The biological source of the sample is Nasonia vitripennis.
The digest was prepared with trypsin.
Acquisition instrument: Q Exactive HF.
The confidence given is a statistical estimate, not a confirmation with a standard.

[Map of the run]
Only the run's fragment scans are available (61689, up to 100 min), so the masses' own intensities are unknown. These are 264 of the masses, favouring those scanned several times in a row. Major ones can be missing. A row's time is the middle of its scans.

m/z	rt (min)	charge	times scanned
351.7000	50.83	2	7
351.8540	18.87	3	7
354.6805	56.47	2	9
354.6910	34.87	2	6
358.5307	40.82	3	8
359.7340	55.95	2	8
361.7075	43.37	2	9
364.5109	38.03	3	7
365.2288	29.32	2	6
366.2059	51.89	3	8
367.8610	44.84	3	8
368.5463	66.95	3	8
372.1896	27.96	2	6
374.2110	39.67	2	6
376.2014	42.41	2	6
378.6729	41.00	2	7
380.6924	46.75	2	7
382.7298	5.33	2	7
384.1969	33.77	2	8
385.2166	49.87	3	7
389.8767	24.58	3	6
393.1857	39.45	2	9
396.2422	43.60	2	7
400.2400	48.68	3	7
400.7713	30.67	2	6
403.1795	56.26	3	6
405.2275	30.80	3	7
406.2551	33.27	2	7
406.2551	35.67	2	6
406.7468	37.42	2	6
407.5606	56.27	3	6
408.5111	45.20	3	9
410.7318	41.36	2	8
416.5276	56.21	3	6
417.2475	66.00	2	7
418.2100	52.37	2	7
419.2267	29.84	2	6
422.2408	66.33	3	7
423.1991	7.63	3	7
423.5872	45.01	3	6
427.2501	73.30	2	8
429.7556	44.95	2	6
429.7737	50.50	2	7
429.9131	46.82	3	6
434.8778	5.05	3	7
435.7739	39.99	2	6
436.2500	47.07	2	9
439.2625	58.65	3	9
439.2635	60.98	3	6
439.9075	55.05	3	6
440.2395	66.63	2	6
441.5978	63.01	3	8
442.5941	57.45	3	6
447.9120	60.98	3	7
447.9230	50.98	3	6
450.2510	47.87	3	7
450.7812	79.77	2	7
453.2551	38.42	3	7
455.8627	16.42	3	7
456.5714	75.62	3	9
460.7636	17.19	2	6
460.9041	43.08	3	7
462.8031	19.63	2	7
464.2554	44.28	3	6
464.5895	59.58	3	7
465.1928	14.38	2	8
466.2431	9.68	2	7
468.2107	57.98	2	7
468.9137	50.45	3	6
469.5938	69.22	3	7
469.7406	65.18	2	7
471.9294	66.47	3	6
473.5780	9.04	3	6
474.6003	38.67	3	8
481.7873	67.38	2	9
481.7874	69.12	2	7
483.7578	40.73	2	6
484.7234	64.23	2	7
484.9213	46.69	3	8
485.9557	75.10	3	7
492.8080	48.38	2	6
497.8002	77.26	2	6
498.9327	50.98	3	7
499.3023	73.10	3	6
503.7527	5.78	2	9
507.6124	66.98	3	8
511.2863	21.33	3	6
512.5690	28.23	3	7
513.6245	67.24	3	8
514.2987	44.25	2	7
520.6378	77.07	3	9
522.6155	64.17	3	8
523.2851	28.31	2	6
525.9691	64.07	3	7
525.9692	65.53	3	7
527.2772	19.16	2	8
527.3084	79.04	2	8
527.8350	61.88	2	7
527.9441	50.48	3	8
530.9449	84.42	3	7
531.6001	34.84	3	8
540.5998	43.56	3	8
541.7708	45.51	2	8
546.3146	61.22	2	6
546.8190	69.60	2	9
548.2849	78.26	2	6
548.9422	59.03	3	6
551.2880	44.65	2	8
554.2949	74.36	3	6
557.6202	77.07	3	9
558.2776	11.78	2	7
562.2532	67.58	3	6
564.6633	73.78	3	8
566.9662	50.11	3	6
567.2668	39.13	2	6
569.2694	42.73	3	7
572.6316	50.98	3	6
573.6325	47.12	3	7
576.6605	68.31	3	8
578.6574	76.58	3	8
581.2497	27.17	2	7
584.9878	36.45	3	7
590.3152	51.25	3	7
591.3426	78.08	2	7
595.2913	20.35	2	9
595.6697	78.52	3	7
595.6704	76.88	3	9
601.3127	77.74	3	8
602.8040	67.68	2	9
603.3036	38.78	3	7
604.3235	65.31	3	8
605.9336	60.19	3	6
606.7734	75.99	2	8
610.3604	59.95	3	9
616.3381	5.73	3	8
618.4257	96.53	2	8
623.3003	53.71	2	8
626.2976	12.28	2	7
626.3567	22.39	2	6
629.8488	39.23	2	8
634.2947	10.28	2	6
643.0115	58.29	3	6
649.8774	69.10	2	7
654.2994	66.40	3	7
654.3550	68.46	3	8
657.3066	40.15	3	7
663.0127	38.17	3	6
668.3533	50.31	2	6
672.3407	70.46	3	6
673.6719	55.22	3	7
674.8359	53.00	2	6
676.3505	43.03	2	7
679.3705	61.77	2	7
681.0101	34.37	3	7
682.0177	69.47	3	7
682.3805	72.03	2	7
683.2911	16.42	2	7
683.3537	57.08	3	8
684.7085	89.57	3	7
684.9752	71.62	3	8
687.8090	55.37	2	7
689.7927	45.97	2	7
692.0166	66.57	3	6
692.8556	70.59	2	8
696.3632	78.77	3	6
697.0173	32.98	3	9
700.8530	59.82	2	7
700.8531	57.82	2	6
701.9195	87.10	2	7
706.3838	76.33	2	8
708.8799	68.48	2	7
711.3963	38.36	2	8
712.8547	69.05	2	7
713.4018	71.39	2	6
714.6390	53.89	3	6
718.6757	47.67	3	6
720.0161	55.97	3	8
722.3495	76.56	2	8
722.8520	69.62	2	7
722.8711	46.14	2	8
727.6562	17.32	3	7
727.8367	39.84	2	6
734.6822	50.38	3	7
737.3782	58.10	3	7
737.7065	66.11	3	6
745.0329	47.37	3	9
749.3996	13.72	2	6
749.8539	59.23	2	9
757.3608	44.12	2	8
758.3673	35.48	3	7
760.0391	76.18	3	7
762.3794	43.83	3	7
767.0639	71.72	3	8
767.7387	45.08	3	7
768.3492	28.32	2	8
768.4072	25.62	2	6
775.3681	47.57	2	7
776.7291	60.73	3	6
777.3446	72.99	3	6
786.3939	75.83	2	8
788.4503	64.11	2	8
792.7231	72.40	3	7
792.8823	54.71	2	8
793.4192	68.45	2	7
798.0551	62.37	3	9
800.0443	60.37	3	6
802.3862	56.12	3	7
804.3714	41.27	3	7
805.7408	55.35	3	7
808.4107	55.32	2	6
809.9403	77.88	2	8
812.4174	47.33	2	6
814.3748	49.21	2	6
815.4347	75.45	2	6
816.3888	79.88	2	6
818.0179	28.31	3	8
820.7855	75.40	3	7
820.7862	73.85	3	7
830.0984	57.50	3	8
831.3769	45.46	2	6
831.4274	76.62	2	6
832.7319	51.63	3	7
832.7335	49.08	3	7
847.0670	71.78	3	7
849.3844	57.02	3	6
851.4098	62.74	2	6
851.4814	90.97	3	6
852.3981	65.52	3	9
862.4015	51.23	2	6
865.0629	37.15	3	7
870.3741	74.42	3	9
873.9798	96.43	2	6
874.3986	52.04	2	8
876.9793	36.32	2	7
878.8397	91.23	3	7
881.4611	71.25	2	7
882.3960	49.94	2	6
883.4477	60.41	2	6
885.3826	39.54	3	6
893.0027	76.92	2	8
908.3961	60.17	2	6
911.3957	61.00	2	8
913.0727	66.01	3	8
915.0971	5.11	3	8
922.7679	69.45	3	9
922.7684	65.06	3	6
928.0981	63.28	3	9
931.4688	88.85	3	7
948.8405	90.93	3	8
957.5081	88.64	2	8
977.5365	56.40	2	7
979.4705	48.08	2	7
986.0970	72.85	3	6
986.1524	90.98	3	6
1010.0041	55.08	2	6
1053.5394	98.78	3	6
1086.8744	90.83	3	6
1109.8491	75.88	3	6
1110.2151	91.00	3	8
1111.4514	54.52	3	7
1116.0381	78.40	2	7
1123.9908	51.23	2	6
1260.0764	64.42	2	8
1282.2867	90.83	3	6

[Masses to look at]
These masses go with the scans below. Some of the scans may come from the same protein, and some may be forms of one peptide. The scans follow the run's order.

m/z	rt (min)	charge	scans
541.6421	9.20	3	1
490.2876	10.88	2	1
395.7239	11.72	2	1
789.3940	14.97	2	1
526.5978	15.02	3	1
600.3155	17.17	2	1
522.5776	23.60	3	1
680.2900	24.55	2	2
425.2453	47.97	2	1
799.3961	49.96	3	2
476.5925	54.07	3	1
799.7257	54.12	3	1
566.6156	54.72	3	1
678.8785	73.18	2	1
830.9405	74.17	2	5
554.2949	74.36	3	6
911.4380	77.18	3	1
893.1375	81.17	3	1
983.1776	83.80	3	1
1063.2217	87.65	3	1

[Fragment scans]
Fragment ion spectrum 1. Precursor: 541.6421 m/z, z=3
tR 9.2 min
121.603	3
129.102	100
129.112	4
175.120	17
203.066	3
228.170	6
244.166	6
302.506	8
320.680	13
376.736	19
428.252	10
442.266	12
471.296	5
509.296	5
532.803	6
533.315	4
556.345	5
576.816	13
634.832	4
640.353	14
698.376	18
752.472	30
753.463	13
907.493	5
Peak labels: y2 +PK = 244.166, y4 +PS = 428.252, y5 +K = 556.345, y7 +PV = 752.472, y7^2 = 376.736, y11^2 = 576.816, y13^2 +KD = 698.376, b2 +VK = 228.170, b4 +KD = 471.296, y1-H2O = 129.102
First choice: VKKDPDSTPVKPSPK
P(correct): 90%

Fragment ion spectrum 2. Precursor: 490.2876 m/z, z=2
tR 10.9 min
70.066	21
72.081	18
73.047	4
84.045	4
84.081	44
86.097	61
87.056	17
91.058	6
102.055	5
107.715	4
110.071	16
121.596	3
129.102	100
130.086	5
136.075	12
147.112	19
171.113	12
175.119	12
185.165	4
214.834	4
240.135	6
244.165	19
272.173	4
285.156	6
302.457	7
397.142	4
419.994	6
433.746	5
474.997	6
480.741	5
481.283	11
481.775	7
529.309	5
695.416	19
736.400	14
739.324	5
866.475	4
Peak labels: y1 +K = 147.112, y2 +P = 244.165, y6 = 695.416, y8 +GN = 866.475, y8^2 = 433.746, b2 +LG = 171.113, b3 +N = 285.156, b7 = 736.400, y1-H2O = 129.102, y1-NH3 = 130.086, prec-H2O^2 = 481.283, prec-NH3^2 = 481.775, immonium P = 70.066, immonium K-NH3 = 84.081, immonium L/I = 86.097, immonium N = 87.056
First choice: LGNPRPTPK
P(correct): 99%

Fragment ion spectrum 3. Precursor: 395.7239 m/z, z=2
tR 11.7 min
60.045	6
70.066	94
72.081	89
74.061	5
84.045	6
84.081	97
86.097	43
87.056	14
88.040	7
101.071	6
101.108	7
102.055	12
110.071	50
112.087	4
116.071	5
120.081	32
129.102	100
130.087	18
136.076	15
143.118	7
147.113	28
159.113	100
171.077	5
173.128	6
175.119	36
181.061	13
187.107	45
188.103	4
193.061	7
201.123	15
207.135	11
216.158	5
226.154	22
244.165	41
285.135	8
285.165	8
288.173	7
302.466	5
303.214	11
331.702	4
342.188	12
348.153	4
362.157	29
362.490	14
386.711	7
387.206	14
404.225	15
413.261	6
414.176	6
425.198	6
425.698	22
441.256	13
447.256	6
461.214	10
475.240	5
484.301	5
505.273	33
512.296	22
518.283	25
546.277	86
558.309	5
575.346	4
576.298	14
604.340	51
Peak labels: y1 +R = 175.119, y3 +TQ = 404.225, y4 +T = 505.273, y5 +V = 604.340, b2 +SV = 187.107, y2-H2O = 285.165, a1 = 60.045, a2 = 159.113, immonium V = 72.081, immonium T = 74.061, immonium Q-NH3 = 84.045, immonium Q = 101.071, immonium R-NH3 = 112.087
First choice: SVVTTQR
P(correct): 80%
Alternatives: other (prob. 20%)

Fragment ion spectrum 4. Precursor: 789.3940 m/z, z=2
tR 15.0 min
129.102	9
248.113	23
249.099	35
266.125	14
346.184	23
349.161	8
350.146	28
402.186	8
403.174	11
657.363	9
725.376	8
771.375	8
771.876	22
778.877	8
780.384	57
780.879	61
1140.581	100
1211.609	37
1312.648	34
Peak labels: y3 +NGR = 346.184, y10 = 1140.581, y11 +A = 1211.609, y12 +T = 1312.648, y13^2 +H = 725.376, b2 +QH = 266.125, b2-H2O = 248.113, b2-NH3 = 249.099, b3-H2O = 349.161, b3-NH3 = 350.146, prec-H2O^2 = 780.384, prec-NH3^2 = 780.879
First choice: QHTAPVQQVQDNGR
P(correct): 90%

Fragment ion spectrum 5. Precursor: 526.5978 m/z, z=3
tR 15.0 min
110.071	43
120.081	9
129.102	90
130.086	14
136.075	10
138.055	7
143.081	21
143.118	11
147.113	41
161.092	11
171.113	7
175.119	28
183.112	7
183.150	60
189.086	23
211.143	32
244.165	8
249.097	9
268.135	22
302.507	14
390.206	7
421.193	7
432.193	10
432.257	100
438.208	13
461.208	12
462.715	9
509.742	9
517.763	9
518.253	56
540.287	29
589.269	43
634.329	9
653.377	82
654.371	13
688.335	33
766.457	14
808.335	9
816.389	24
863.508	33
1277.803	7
Peak labels: y1 +R = 175.119, y4 +DNG = 461.208, y5 +Q = 589.269, y6 +V = 688.335, y7 +Q = 816.389, b4 = 438.208, b5^2 +P = 268.135, b6 +V = 634.329, b2-NH3 = 249.097, immonium H = 110.071
First choice: QHTAPVQQVQDNGR
P(correct): 99%

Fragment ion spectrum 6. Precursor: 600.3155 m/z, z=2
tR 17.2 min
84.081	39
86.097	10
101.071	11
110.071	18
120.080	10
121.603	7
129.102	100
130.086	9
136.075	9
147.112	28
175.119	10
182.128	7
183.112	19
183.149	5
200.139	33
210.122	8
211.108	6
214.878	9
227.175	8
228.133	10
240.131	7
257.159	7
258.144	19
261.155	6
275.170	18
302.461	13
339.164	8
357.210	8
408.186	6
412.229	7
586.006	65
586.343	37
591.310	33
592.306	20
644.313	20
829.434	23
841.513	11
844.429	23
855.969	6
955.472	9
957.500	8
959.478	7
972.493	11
Peak labels: y1 +K = 147.112, y2 +Q = 275.170, y3 +H = 412.229, y5 +TM = 644.313, y7 +SL = 844.429, y8 +Q = 972.493, b2 +QV = 228.133, y1-H2O = 129.102, y1-NH3 = 130.086, y2-H2O = 257.159, y2-NH3 = 258.144, y8-NH3 = 955.472, b2-H2O = 210.122, b2-NH3 = 211.108, b3-NH3 = 339.164, a1 = 101.071, a2 = 200.139, prec-H2O^2 = 591.310, immonium K-NH3 = 84.081, immonium L/I = 86.097, immonium H = 110.071
First choice: QVQSLTMHQK
P(correct): 99%

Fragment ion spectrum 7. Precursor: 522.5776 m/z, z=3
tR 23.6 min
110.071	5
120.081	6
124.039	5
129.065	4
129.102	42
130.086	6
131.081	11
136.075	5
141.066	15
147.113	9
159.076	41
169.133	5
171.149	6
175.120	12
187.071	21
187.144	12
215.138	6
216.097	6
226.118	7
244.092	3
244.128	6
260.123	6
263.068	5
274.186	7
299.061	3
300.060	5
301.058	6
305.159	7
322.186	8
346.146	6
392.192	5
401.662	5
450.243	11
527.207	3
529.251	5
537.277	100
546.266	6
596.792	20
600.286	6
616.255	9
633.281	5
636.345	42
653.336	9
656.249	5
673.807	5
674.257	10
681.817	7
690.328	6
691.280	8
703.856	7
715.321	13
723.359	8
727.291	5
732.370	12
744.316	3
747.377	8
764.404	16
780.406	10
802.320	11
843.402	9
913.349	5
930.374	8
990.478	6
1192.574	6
Peak labels: y1 +R = 175.120, y2 +F = 322.186, y3 +Q = 450.243, y4 +S = 537.277, y5 +V = 636.345, y6 +Q = 764.404, y11^2 = 690.328, b2 +GE = 187.071, b6 = 674.257, b7 +Q = 802.320, b7^2 = 401.662, b8 +Q = 930.374, y2-NH3 = 305.159, y6-NH3 = 747.377, y11-NH3^2 = 681.817, b5-H2O = 527.207, b6-H2O = 656.249, b8-NH3 = 913.349, a2 = 159.076, SQ internal = 216.097, DK internal = 244.128, immonium F = 120.081
First choice: GEDKDEQQVSQFR
P(correct): 99%
Likely also present: TGTITTFKDAHNMK/3 at m/z 522.26, with y1 = 147.113, b3 = 260.123, y3 = 392.192, y4 = 529.251, y5 = 600.286, y6 = 715.321, y8 = 990.478, y10 = 1192.574

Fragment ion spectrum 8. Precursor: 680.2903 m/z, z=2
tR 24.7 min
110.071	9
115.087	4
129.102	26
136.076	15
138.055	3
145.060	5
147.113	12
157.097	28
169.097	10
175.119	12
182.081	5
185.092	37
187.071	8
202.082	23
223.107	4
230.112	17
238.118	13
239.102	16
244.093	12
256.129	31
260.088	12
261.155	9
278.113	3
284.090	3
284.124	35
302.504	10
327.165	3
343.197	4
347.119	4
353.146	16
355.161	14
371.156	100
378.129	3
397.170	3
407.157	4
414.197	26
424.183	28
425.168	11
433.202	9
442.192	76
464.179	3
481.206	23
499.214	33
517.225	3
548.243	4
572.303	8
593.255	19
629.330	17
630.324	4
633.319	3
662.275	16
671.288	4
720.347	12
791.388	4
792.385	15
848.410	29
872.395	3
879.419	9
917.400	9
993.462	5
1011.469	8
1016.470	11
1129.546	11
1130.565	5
Peak labels: none made
First choice: no reliable match

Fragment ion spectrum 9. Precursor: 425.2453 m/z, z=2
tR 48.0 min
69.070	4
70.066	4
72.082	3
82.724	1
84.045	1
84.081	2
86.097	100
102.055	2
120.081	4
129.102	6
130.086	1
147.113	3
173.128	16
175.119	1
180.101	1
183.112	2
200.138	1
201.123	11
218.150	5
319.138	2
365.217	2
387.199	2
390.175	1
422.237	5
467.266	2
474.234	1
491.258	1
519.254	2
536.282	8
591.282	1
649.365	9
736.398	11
Peak labels: y1 +K = 147.113, y2 +A = 218.150, y3 +F = 365.217, y4 +G = 422.237, y5 +N = 536.282, y6 +L = 649.365, y7 +S = 736.398, b2 +IS = 201.123, y1-H2O = 129.102, y1-NH3 = 130.086, y2-H2O = 200.138, y5-NH3 = 519.254, b2-H2O = 183.112, a2 = 173.128, NGF internal = 319.138, NGFA internal = 390.175, immonium K-NH3 = 84.081, immonium L/I = 86.097, immonium F = 120.081
First choice: ISLNGFAK
P(correct): 99%

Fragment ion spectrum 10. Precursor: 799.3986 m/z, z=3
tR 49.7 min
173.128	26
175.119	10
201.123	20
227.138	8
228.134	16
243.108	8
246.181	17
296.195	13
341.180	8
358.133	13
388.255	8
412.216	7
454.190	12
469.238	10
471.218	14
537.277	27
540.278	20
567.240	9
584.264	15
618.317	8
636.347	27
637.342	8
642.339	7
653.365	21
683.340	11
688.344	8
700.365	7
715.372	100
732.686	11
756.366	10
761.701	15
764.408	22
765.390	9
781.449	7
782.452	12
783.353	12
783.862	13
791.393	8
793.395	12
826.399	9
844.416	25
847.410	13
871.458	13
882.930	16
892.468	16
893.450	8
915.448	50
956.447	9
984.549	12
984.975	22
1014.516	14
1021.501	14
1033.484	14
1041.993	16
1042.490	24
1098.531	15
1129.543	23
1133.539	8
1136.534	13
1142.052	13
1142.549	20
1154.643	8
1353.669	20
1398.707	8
Compared with scan 7, the neutral mass is about 830.46 Da heavier. Recurring here: scan 7's y1, y4, y5 and y6.
Peak labels: y1 +R = 175.119, y4 +SQF = 537.277, y5 +V = 636.347, y6 +Q = 764.408, y7 +Q = 892.468, y8 +E = 1021.501, y9 +D = 1136.534, y13^2 = 783.353, y14^2 +K = 847.410, y15^2 +A = 882.930, y17^2 +GF = 984.975, y18^2 +N = 1041.993, y19^2 +L = 1098.531, y20^2 +S = 1142.052, y20^3 = 761.701, b2 +IS = 201.123, b13^2 = 688.344, y18-NH3^2 = 1033.484, y20-NH3^2 = 1133.539, b3-H2O = 296.195, b9-NH3 = 871.458, a2 = 173.128, prec-H2O^3 = 793.395, y18^2 isotope = 1042.490, y20^2 isotope = 1142.549
First choice: ISLNGFAKGEDKDEQQVSQFR
P(correct): 99%

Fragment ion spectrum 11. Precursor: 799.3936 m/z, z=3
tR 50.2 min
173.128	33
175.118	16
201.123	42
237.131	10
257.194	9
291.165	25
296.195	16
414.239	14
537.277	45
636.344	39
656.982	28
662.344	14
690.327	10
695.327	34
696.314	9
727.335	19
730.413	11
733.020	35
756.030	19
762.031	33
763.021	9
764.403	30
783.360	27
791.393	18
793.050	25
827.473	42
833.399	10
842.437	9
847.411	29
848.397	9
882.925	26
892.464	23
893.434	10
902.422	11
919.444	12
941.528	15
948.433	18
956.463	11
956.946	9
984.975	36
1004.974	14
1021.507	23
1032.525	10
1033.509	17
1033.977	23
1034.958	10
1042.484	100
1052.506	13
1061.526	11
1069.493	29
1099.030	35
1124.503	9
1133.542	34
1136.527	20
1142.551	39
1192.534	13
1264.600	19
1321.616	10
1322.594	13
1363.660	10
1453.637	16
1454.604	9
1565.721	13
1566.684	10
Same precursor as scan 10. The peaks in common include scan 10's y6, y7, y8, y9, y13^2, y14^2, y15^2 and y17^2.
Peak labels: y1 +R = 175.118, y4 +SQF = 537.277, y5 +V = 636.344, y6 +Q = 764.403, y7 +Q = 892.464, y8 +E = 1021.507, y9 +D = 1136.527, y11^2 +DK = 690.327, y13 +GE = 1565.721, y13^2 = 783.360, y14^2 +K = 847.411, y15^2 +A = 882.925, y16^2 +F = 956.463, y17^2 +G = 984.975, b2 +IS = 201.123, y20-NH3^2 = 1133.542, b3-H2O = 296.195, a2 = 173.128
First choice: ISLNGFAKGEDKDEQQVSQFR
P(correct): 90%

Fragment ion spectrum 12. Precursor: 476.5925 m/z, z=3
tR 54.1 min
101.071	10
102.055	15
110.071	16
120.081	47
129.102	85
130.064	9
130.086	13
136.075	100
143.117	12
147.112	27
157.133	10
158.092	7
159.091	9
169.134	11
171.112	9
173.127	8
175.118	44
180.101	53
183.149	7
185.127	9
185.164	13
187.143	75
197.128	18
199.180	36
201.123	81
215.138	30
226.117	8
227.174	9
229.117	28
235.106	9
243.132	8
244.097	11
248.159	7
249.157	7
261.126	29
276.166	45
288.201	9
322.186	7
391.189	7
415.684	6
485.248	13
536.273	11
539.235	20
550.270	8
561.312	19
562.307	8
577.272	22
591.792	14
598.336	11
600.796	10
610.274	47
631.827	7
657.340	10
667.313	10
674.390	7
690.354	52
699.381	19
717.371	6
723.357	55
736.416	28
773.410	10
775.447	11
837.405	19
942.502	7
Peak labels: none made
First choice: not identified

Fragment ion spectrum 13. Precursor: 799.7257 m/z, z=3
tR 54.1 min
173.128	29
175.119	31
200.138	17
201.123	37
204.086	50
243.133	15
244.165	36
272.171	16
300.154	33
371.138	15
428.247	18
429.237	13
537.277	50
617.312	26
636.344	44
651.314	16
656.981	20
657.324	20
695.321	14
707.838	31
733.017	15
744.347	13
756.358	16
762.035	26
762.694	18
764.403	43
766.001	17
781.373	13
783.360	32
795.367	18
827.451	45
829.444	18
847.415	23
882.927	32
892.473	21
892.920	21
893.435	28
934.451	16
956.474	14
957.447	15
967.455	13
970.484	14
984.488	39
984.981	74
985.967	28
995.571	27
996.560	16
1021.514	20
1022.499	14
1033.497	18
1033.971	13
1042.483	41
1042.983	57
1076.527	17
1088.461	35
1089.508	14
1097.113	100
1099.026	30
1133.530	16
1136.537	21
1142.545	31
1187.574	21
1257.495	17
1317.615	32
Relative to scan 10, this peptide measures about 0.98 Da heavier. The peaks in common include scan 10's y6, y7, y8, y9, y13^2, y14^2, y15^2 and y17^2. Moved by the same mass, divided by the ion's charge: that scan's y18^2 to 1042.483, y19^2 to 1099.026, y20^2 to 1142.545, y20^3 to 762.035.
Peak labels: y1 +R = 175.119, y4 +SQF = 537.277, y5 +V = 636.344, y6 +Q = 764.403, y7 +Q = 892.473, y8 +E = 1021.514, y9 +D = 1136.537, y13^2 = 783.360, y14^2 +K = 847.415, y15^2 +A = 882.927, y17^2 +GF = 984.981, y18^2 +N(deam) = 1042.483, y18^3 = 695.321, y19^2 +L = 1099.026, y19^3 = 733.017, y20^2 +S = 1142.545, y20^3 = 762.035, b2 +IS = 201.123, b4 +LN(deam) = 429.237, b11 = 1133.530, y18-NH3^2 = 1033.971, b14-H2O^2 = 744.347, a2 = 173.128, y18^2 isotope = 1042.983
First choice: ISLN(deam)GFAKGEDKDEQQVSQFR
P(correct): 99%

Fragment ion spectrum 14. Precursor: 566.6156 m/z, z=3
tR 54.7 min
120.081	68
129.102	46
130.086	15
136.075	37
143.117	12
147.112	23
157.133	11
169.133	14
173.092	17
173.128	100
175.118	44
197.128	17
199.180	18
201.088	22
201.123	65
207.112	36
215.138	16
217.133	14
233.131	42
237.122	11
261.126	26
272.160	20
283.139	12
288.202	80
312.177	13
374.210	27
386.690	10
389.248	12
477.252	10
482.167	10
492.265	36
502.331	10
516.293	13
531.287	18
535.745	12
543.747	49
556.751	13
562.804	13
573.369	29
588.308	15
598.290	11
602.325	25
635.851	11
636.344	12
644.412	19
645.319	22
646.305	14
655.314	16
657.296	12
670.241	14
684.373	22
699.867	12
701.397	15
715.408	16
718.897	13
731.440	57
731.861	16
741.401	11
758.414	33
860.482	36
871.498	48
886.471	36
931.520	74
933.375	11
Peak labels: none made
First choice: no reliable match
A peptide near this m/z would explain some peaks: SLAESAALTLR/2 at m/z 566.32, with y1 = 175.118, b2 = 201.123, b3 = 272.160, y2 = 288.202, y3 = 389.248, y4 = 502.331, y5 = 573.369, y6 = 644.412, y7 = 731.440, y8 = 860.482, y9 = 931.520

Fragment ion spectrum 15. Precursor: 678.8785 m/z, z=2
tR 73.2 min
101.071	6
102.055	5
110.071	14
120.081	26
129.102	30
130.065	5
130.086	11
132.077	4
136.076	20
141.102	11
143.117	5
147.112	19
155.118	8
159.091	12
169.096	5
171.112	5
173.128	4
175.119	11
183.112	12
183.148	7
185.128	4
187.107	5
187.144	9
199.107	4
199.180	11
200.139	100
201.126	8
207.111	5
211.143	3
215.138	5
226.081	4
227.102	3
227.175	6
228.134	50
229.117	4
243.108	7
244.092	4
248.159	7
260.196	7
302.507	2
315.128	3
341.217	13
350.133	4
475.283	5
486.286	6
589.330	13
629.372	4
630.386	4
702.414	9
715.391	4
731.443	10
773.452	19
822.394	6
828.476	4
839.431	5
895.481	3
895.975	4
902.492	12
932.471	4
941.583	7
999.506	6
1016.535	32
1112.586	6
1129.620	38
Peak labels: y1 +K = 147.112, y2 +T = 248.159, y4 +QV = 475.283, y5 +N = 589.330, y6 +L = 702.414, y7 +A = 773.452, y8 +E = 902.492, y9 +N = 1016.535, y10 +L = 1129.620, b2 +NI = 228.134, b3 +L = 341.217, y1-H2O = 129.102, y1-NH3 = 130.086, y9-NH3 = 999.506, y10-NH3 = 1112.586, a2 = 200.139, AL internal = 185.128, IL-CO internal = 199.180, NE-H2O internal = 226.081, IL internal = 227.175, NQ internal = 243.108, NE internal = 244.092, NEA internal = 315.128, immonium Q = 101.071, immonium E = 102.055
First choice: NILNEALNQVTK
P(correct): 99%

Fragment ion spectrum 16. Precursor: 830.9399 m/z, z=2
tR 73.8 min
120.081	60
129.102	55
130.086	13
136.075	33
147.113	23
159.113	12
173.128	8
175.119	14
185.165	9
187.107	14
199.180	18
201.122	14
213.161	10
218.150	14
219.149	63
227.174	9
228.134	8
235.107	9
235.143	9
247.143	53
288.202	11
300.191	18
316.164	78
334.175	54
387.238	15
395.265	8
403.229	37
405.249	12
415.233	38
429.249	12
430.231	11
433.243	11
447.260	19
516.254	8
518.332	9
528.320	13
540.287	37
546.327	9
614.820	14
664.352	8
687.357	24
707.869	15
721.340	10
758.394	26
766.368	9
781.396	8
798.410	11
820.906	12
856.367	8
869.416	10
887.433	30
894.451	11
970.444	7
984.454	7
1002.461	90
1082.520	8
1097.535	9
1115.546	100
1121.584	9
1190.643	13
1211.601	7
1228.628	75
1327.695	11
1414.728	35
Peak labels: y1 +K = 147.113, y2 +A = 218.150, y4 +GQ = 403.229, y5 +H = 540.287, y6 +F = 687.357, y7 +A = 758.394, y8 +E = 887.433, y9 +D = 1002.461, y10 +L = 1115.546, y11 +L = 1228.628, y11^2 = 614.820, y12 +V = 1327.695, y12^2 = 664.352, y13 +S = 1414.728, y13^2 = 707.869, y14^2 +F = 781.396, b2 +VF = 247.143, b3 +S = 334.175, b4 +V = 433.243, b5 +L = 546.327, b10 = 1121.584, y1-H2O = 129.102, y1-NH3 = 130.086, y2-NH3 = 201.122, y8-H2O = 869.416, y9-H2O = 984.454, y10-H2O = 1097.535, y11-NH3 = 1211.601, b3-H2O = 316.164, b4-H2O = 415.233, b5-H2O = 528.320, a2 = 219.149, a4 = 405.249, a5 = 518.332, SV-CO internal = 159.113, VL-CO internal = 185.165, SV internal = 187.107, LL-CO internal = 199.180, VL internal = 213.161, LL internal = 227.174, FS internal = 235.107, SVL internal = 300.191, FSVL internal = 447.260, immonium F = 120.081
First choice: VFSVLLDEAFHGQAK
P(correct): 99%

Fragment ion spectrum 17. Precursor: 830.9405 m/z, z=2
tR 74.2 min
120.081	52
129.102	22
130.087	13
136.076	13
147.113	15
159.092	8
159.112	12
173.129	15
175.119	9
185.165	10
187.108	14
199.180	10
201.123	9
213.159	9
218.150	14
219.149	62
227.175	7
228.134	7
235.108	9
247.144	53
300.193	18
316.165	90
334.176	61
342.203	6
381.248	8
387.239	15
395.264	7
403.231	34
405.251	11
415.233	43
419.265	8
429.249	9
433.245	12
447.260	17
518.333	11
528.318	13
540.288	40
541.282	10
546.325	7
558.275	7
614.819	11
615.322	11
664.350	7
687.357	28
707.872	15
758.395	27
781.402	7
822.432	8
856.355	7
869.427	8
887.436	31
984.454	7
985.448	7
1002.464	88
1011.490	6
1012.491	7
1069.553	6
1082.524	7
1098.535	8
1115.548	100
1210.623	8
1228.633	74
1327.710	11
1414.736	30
The same precursor as scan 16 and at about the same time. Shared peaks include scan 16's y10, y11, y11^2, y12, y12^2, y13, y13^2 and y14^2.
Peak labels: y1 +K = 147.113, y2 +A = 218.150, y4 +GQ = 403.231, y5 +H = 540.288, y6 +F = 687.357, y7 +A = 758.395, y8 +E = 887.436, y9 +D = 1002.464, y10 +L = 1115.548, y10^2 = 558.275, y11 +L = 1228.633, y11^2 = 614.819, y12 +V = 1327.710, y12^2 = 664.350, y13 +S = 1414.736, y13^2 = 707.872, y14^2 +F = 781.402, b2 +VF = 247.144, b3 +S = 334.176, b4 +V = 433.245, b5 +L = 546.325, y1-H2O = 129.102, y1-NH3 = 130.087, y2-NH3 = 201.123, y8-H2O = 869.427, y9-H2O = 984.454, y11-H2O = 1210.623, b3-H2O = 316.165, b4-H2O = 415.233, b5-H2O = 528.318, a2 = 219.149, a4 = 405.251, a5 = 518.333, prec-NH3^2 = 822.432, SV-CO internal = 159.112, VL-CO internal = 185.165, SV internal = 187.108, LL-CO internal = 199.180, VL internal = 213.159, LL internal = 227.175, FS internal = 235.108, SVL internal = 300.193, LLD internal = 342.203, FSVL internal = 447.260, immonium F = 120.081, y11^2 isotope = 615.322
First choice: VFSVLLDEAFHGQAK
P(correct): 99%

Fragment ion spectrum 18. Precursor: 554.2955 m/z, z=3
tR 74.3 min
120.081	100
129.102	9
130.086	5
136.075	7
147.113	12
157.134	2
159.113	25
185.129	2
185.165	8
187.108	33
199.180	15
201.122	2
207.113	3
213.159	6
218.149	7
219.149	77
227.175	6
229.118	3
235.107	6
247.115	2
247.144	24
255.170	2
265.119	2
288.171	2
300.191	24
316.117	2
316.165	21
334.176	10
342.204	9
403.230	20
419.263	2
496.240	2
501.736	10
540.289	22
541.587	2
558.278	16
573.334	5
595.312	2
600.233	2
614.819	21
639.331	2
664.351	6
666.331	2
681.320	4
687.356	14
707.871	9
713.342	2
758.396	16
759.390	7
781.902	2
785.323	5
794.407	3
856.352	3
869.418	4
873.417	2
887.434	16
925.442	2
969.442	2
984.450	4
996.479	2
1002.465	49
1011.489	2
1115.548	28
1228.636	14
Same neutral mass as scan 16, at another charge and at about the same time. Recurring here: scan 16's y7, y8, y9, y10, y11, y11^2, y12^2 and y13^2.
Peak labels: y1 +K = 147.113, y2 +A = 218.149, y4 +GQ = 403.230, y5 +H = 540.289, y6 +F = 687.356, y7 +A = 758.396, y8 +E = 887.434, y9 +D = 1002.465, y9^2 = 501.736, y10 +L = 1115.548, y10^2 = 558.278, y11 +L = 1228.636, y11^2 = 614.819, y12^2 +V = 664.351, y13^2 +S = 707.871, b2 +VF = 247.144, b3 +S = 334.176, y1-H2O = 129.102, y1-NH3 = 130.086, y2-NH3 = 201.122, y8-H2O = 869.418, y9-H2O = 984.450, b3-H2O = 316.165, a2 = 219.149, SV-CO internal = 159.113, VL-CO internal = 185.165, SV internal = 187.108, LL-CO internal = 199.180, FS-CO internal = 207.113, VL internal = 213.159, LL internal = 227.175, LD internal = 229.118, FS internal = 235.107, SVL internal = 300.191, LLD internal = 342.204, immonium F = 120.081
First choice: VFSVLLDEAFHGQAK
P(correct): 99%

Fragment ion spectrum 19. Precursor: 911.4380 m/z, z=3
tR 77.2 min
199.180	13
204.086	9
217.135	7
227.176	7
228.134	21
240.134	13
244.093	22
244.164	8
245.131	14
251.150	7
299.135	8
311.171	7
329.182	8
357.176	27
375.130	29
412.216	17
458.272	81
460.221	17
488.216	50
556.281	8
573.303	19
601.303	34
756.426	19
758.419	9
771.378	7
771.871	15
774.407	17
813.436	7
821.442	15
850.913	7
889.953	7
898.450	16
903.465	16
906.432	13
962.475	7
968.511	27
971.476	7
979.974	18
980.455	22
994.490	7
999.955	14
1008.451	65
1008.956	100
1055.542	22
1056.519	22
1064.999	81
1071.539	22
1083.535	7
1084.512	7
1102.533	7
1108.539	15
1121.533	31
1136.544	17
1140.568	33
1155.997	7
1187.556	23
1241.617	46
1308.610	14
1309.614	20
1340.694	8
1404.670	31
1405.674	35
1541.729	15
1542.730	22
Peak labels: none made
First choice: no peptide assigned
A peptide near this m/z would explain some peaks: IGGEMILGGSDSAHYTGDFTYVPVSR/3 at m/z 910.44, with b3 = 228.134, b4 = 357.176, y4 = 458.272, b5 = 488.216, b6 = 601.303, y10 = 1140.568, y11 = 1241.617, y13 = 1541.729

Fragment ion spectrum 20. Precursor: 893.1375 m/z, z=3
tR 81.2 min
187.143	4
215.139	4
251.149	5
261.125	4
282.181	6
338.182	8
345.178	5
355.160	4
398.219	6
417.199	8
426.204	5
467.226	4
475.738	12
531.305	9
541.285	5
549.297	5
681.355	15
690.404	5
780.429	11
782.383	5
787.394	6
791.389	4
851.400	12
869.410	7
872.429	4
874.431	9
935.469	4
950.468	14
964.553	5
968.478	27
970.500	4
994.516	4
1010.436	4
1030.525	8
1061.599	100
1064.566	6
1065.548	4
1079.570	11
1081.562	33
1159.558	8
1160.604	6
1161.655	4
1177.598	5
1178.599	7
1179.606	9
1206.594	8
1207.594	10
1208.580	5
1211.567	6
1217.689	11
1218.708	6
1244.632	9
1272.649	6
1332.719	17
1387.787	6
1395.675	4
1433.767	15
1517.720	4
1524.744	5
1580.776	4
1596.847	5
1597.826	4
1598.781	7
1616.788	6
Peak labels: y2 +YR = 338.182, y3 +E = 467.226, y5 +TL = 681.355, y6 +V = 780.429, y8 +AL = 964.553, y9 +P = 1061.599, y9^2 = 531.305, y11 +GV = 1217.689, y12 +N(deam) = 1332.719, y13 +T = 1433.767, y14 +Y = 1596.847, b7 = 782.383, b8 +S = 869.410, b9 +V = 968.478, b10 +L = 1081.562, b10^2 = 541.285, b11 +Y = 1244.632, b14 +TN(deam)G = 1517.720, b15 +V = 1616.788, b8-H2O = 851.400, b8-H2O^2 = 426.204, b9-H2O = 950.468, b9-H2O^2 = 475.738, b15-H2O = 1598.781, TL-CO internal = 187.143, TL internal = 215.139, PAL internal = 282.181
First choice: HTQSINTSVLYTN(deam)GVPALVTLEYR
P(correct): 99%

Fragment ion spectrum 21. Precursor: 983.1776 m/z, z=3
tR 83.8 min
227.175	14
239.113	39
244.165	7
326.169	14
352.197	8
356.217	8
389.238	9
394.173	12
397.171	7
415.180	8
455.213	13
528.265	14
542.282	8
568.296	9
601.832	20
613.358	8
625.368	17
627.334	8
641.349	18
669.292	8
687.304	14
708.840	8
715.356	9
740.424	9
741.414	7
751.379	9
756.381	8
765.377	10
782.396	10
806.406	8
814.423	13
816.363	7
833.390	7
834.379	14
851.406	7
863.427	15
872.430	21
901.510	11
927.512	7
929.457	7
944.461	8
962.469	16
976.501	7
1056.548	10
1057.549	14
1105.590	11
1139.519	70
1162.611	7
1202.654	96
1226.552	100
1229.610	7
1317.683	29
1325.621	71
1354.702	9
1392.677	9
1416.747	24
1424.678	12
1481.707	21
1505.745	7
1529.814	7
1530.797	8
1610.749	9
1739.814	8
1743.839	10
Peak labels: y3 +LEK = 389.238, y5 +HV = 625.368, y7 +YI = 901.510, y9 +GF = 1105.590, y10 +P = 1202.654, y10^2 = 601.832, y11 +D = 1317.683, y12 +V = 1416.747, y13 +I = 1529.814, b2 +HT = 239.113, b3 +I = 352.197, b6 +YGD = 687.304, b7 +F = 834.379, b8 +K = 962.469, b12^2 = 708.840, b13^2 +I = 765.377, b15 +VD = 1743.839, b15^2 = 872.430, b21^2 = 1229.610, b6-H2O = 669.292, b7-H2O = 816.363, b8-H2O = 944.461, b13-H2O^2 = 756.381, b14-NH3^2 = 806.406, b15-H2O^2 = 863.427, prec-H2O^3 = 976.501, PLD internal = 326.169, PLDE internal = 455.213, PLDEI internal = 568.296, PGFYIH internal = 715.356
First choice: HTIYGDFKPLDEIVDPGFYIHVLEK picked at isotope +2
P(correct): 99%

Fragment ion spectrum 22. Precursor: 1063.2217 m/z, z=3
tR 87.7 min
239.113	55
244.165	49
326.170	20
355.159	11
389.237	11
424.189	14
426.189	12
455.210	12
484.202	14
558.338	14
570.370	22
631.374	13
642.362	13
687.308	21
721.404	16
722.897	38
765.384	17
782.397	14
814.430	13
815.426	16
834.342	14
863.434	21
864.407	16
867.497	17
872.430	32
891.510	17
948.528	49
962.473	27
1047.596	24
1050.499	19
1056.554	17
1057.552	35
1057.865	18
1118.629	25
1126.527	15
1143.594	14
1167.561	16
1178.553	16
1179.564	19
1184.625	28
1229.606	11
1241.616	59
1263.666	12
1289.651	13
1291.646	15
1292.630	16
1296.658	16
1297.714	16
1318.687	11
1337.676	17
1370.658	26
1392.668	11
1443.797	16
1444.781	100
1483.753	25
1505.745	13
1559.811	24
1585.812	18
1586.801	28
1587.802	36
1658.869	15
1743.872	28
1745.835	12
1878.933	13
Peak labels: y3 +KIE = 389.237, y5 +LE = 631.374, y7 +HV = 867.497, y12 = 1444.781, y12^2 = 722.897, y13 +D = 1559.811, y14 +V = 1658.869, b2 +HT = 239.113, b6 = 687.308, b8 +FK = 962.473, b13^2 = 765.384, b15 +VD = 1743.872, b15^2 = 872.430, b21^2 = 1229.606, y18-NH3^2 = 1056.554, b15-H2O^2 = 863.434, prec-NH3^3 = 1057.552, PLD internal = 326.170, PLDE internal = 455.210
First choice: HTIYGDFKPLDEIVDPGFYIHVLEKIE
P(correct): 90%

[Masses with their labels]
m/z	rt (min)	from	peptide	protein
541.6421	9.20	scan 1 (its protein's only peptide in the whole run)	VKKDPDSTPVKPSPK	DIRP domain-containing protein (A0A7M7Q7S5) (rests on one peptide)
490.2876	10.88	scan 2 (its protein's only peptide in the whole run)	LGNPRPTPK	Protein Smaug (A0A7M7H7S6) (rests on one peptide)
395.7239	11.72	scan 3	SVVTTQR (uncertain)	HMG box domain-containing protein (A0A7M7Q661), if the peptide is right
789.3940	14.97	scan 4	QHTAPVQQVQDNGR	Kinesin-like protein (A0A7M7Q2D2)
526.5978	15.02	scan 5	QHTAPVQQVQDNGR	Kinesin-like protein (A0A7M7Q2D2)
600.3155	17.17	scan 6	QVQSLTMHQK	HMG box domain-containing protein (A0A7M7Q661)
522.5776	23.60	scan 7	GEDKDEQQVSQFR	Glycine N-methyltransferase (A0A7M6UCS4)
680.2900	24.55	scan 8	unknown	-
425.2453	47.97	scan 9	ISLNGFAK	Glycine N-methyltransferase (A0A7M6UCS4)
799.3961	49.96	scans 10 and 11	ISLNGFAKGEDKDEQQVSQFR	Glycine N-methyltransferase (A0A7M6UCS4)
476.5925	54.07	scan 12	unknown	-
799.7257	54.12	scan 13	ISLN(deam)GFAKGEDKDEQQVSQFR	Glycine N-methyltransferase (A0A7M6UCS4)
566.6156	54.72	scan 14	unknown	-
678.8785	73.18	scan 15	NILNEALNQVTK	Kinesin-like protein (A0A7M7Q2D2)
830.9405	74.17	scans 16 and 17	VFSVLLDEAFHGQAK	Glycine N-methyltransferase (A0A7M6UCS4)
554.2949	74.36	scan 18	VFSVLLDEAFHGQAK	Glycine N-methyltransferase (A0A7M6UCS4)
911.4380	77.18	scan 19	unknown	-
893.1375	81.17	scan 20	HTQSINTSVLYTN(deam)GVPALVTLEYR	Glycine N-methyltransferase (A0A7M6UCS4)
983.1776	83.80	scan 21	HTIYGDFKPLDEIVDPGFYIHVLEK picked at isotope +2	Glycine N-methyltransferase (A0A7M6UCS4)
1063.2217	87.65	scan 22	HTIYGDFKPLDEIVDPGFYIHVLEKIE	Glycine N-methyltransferase (A0A7M6UCS4)

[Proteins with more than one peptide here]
- Scans 4, 5 and 15: 2 peptides of Kinesin-like protein (A0A7M7Q2D2). These scans cover residues 158-171 and 690-701 of its 725 residues.
- Scans 7, 9, 10, 11, 13, 16, 17, 18, 20, 21 and 22: 7 peptides of Glycine N-methyltransferase (A0A7M6UCS4). These scans cover residues 199-243 and 253-294 of its 294 residues.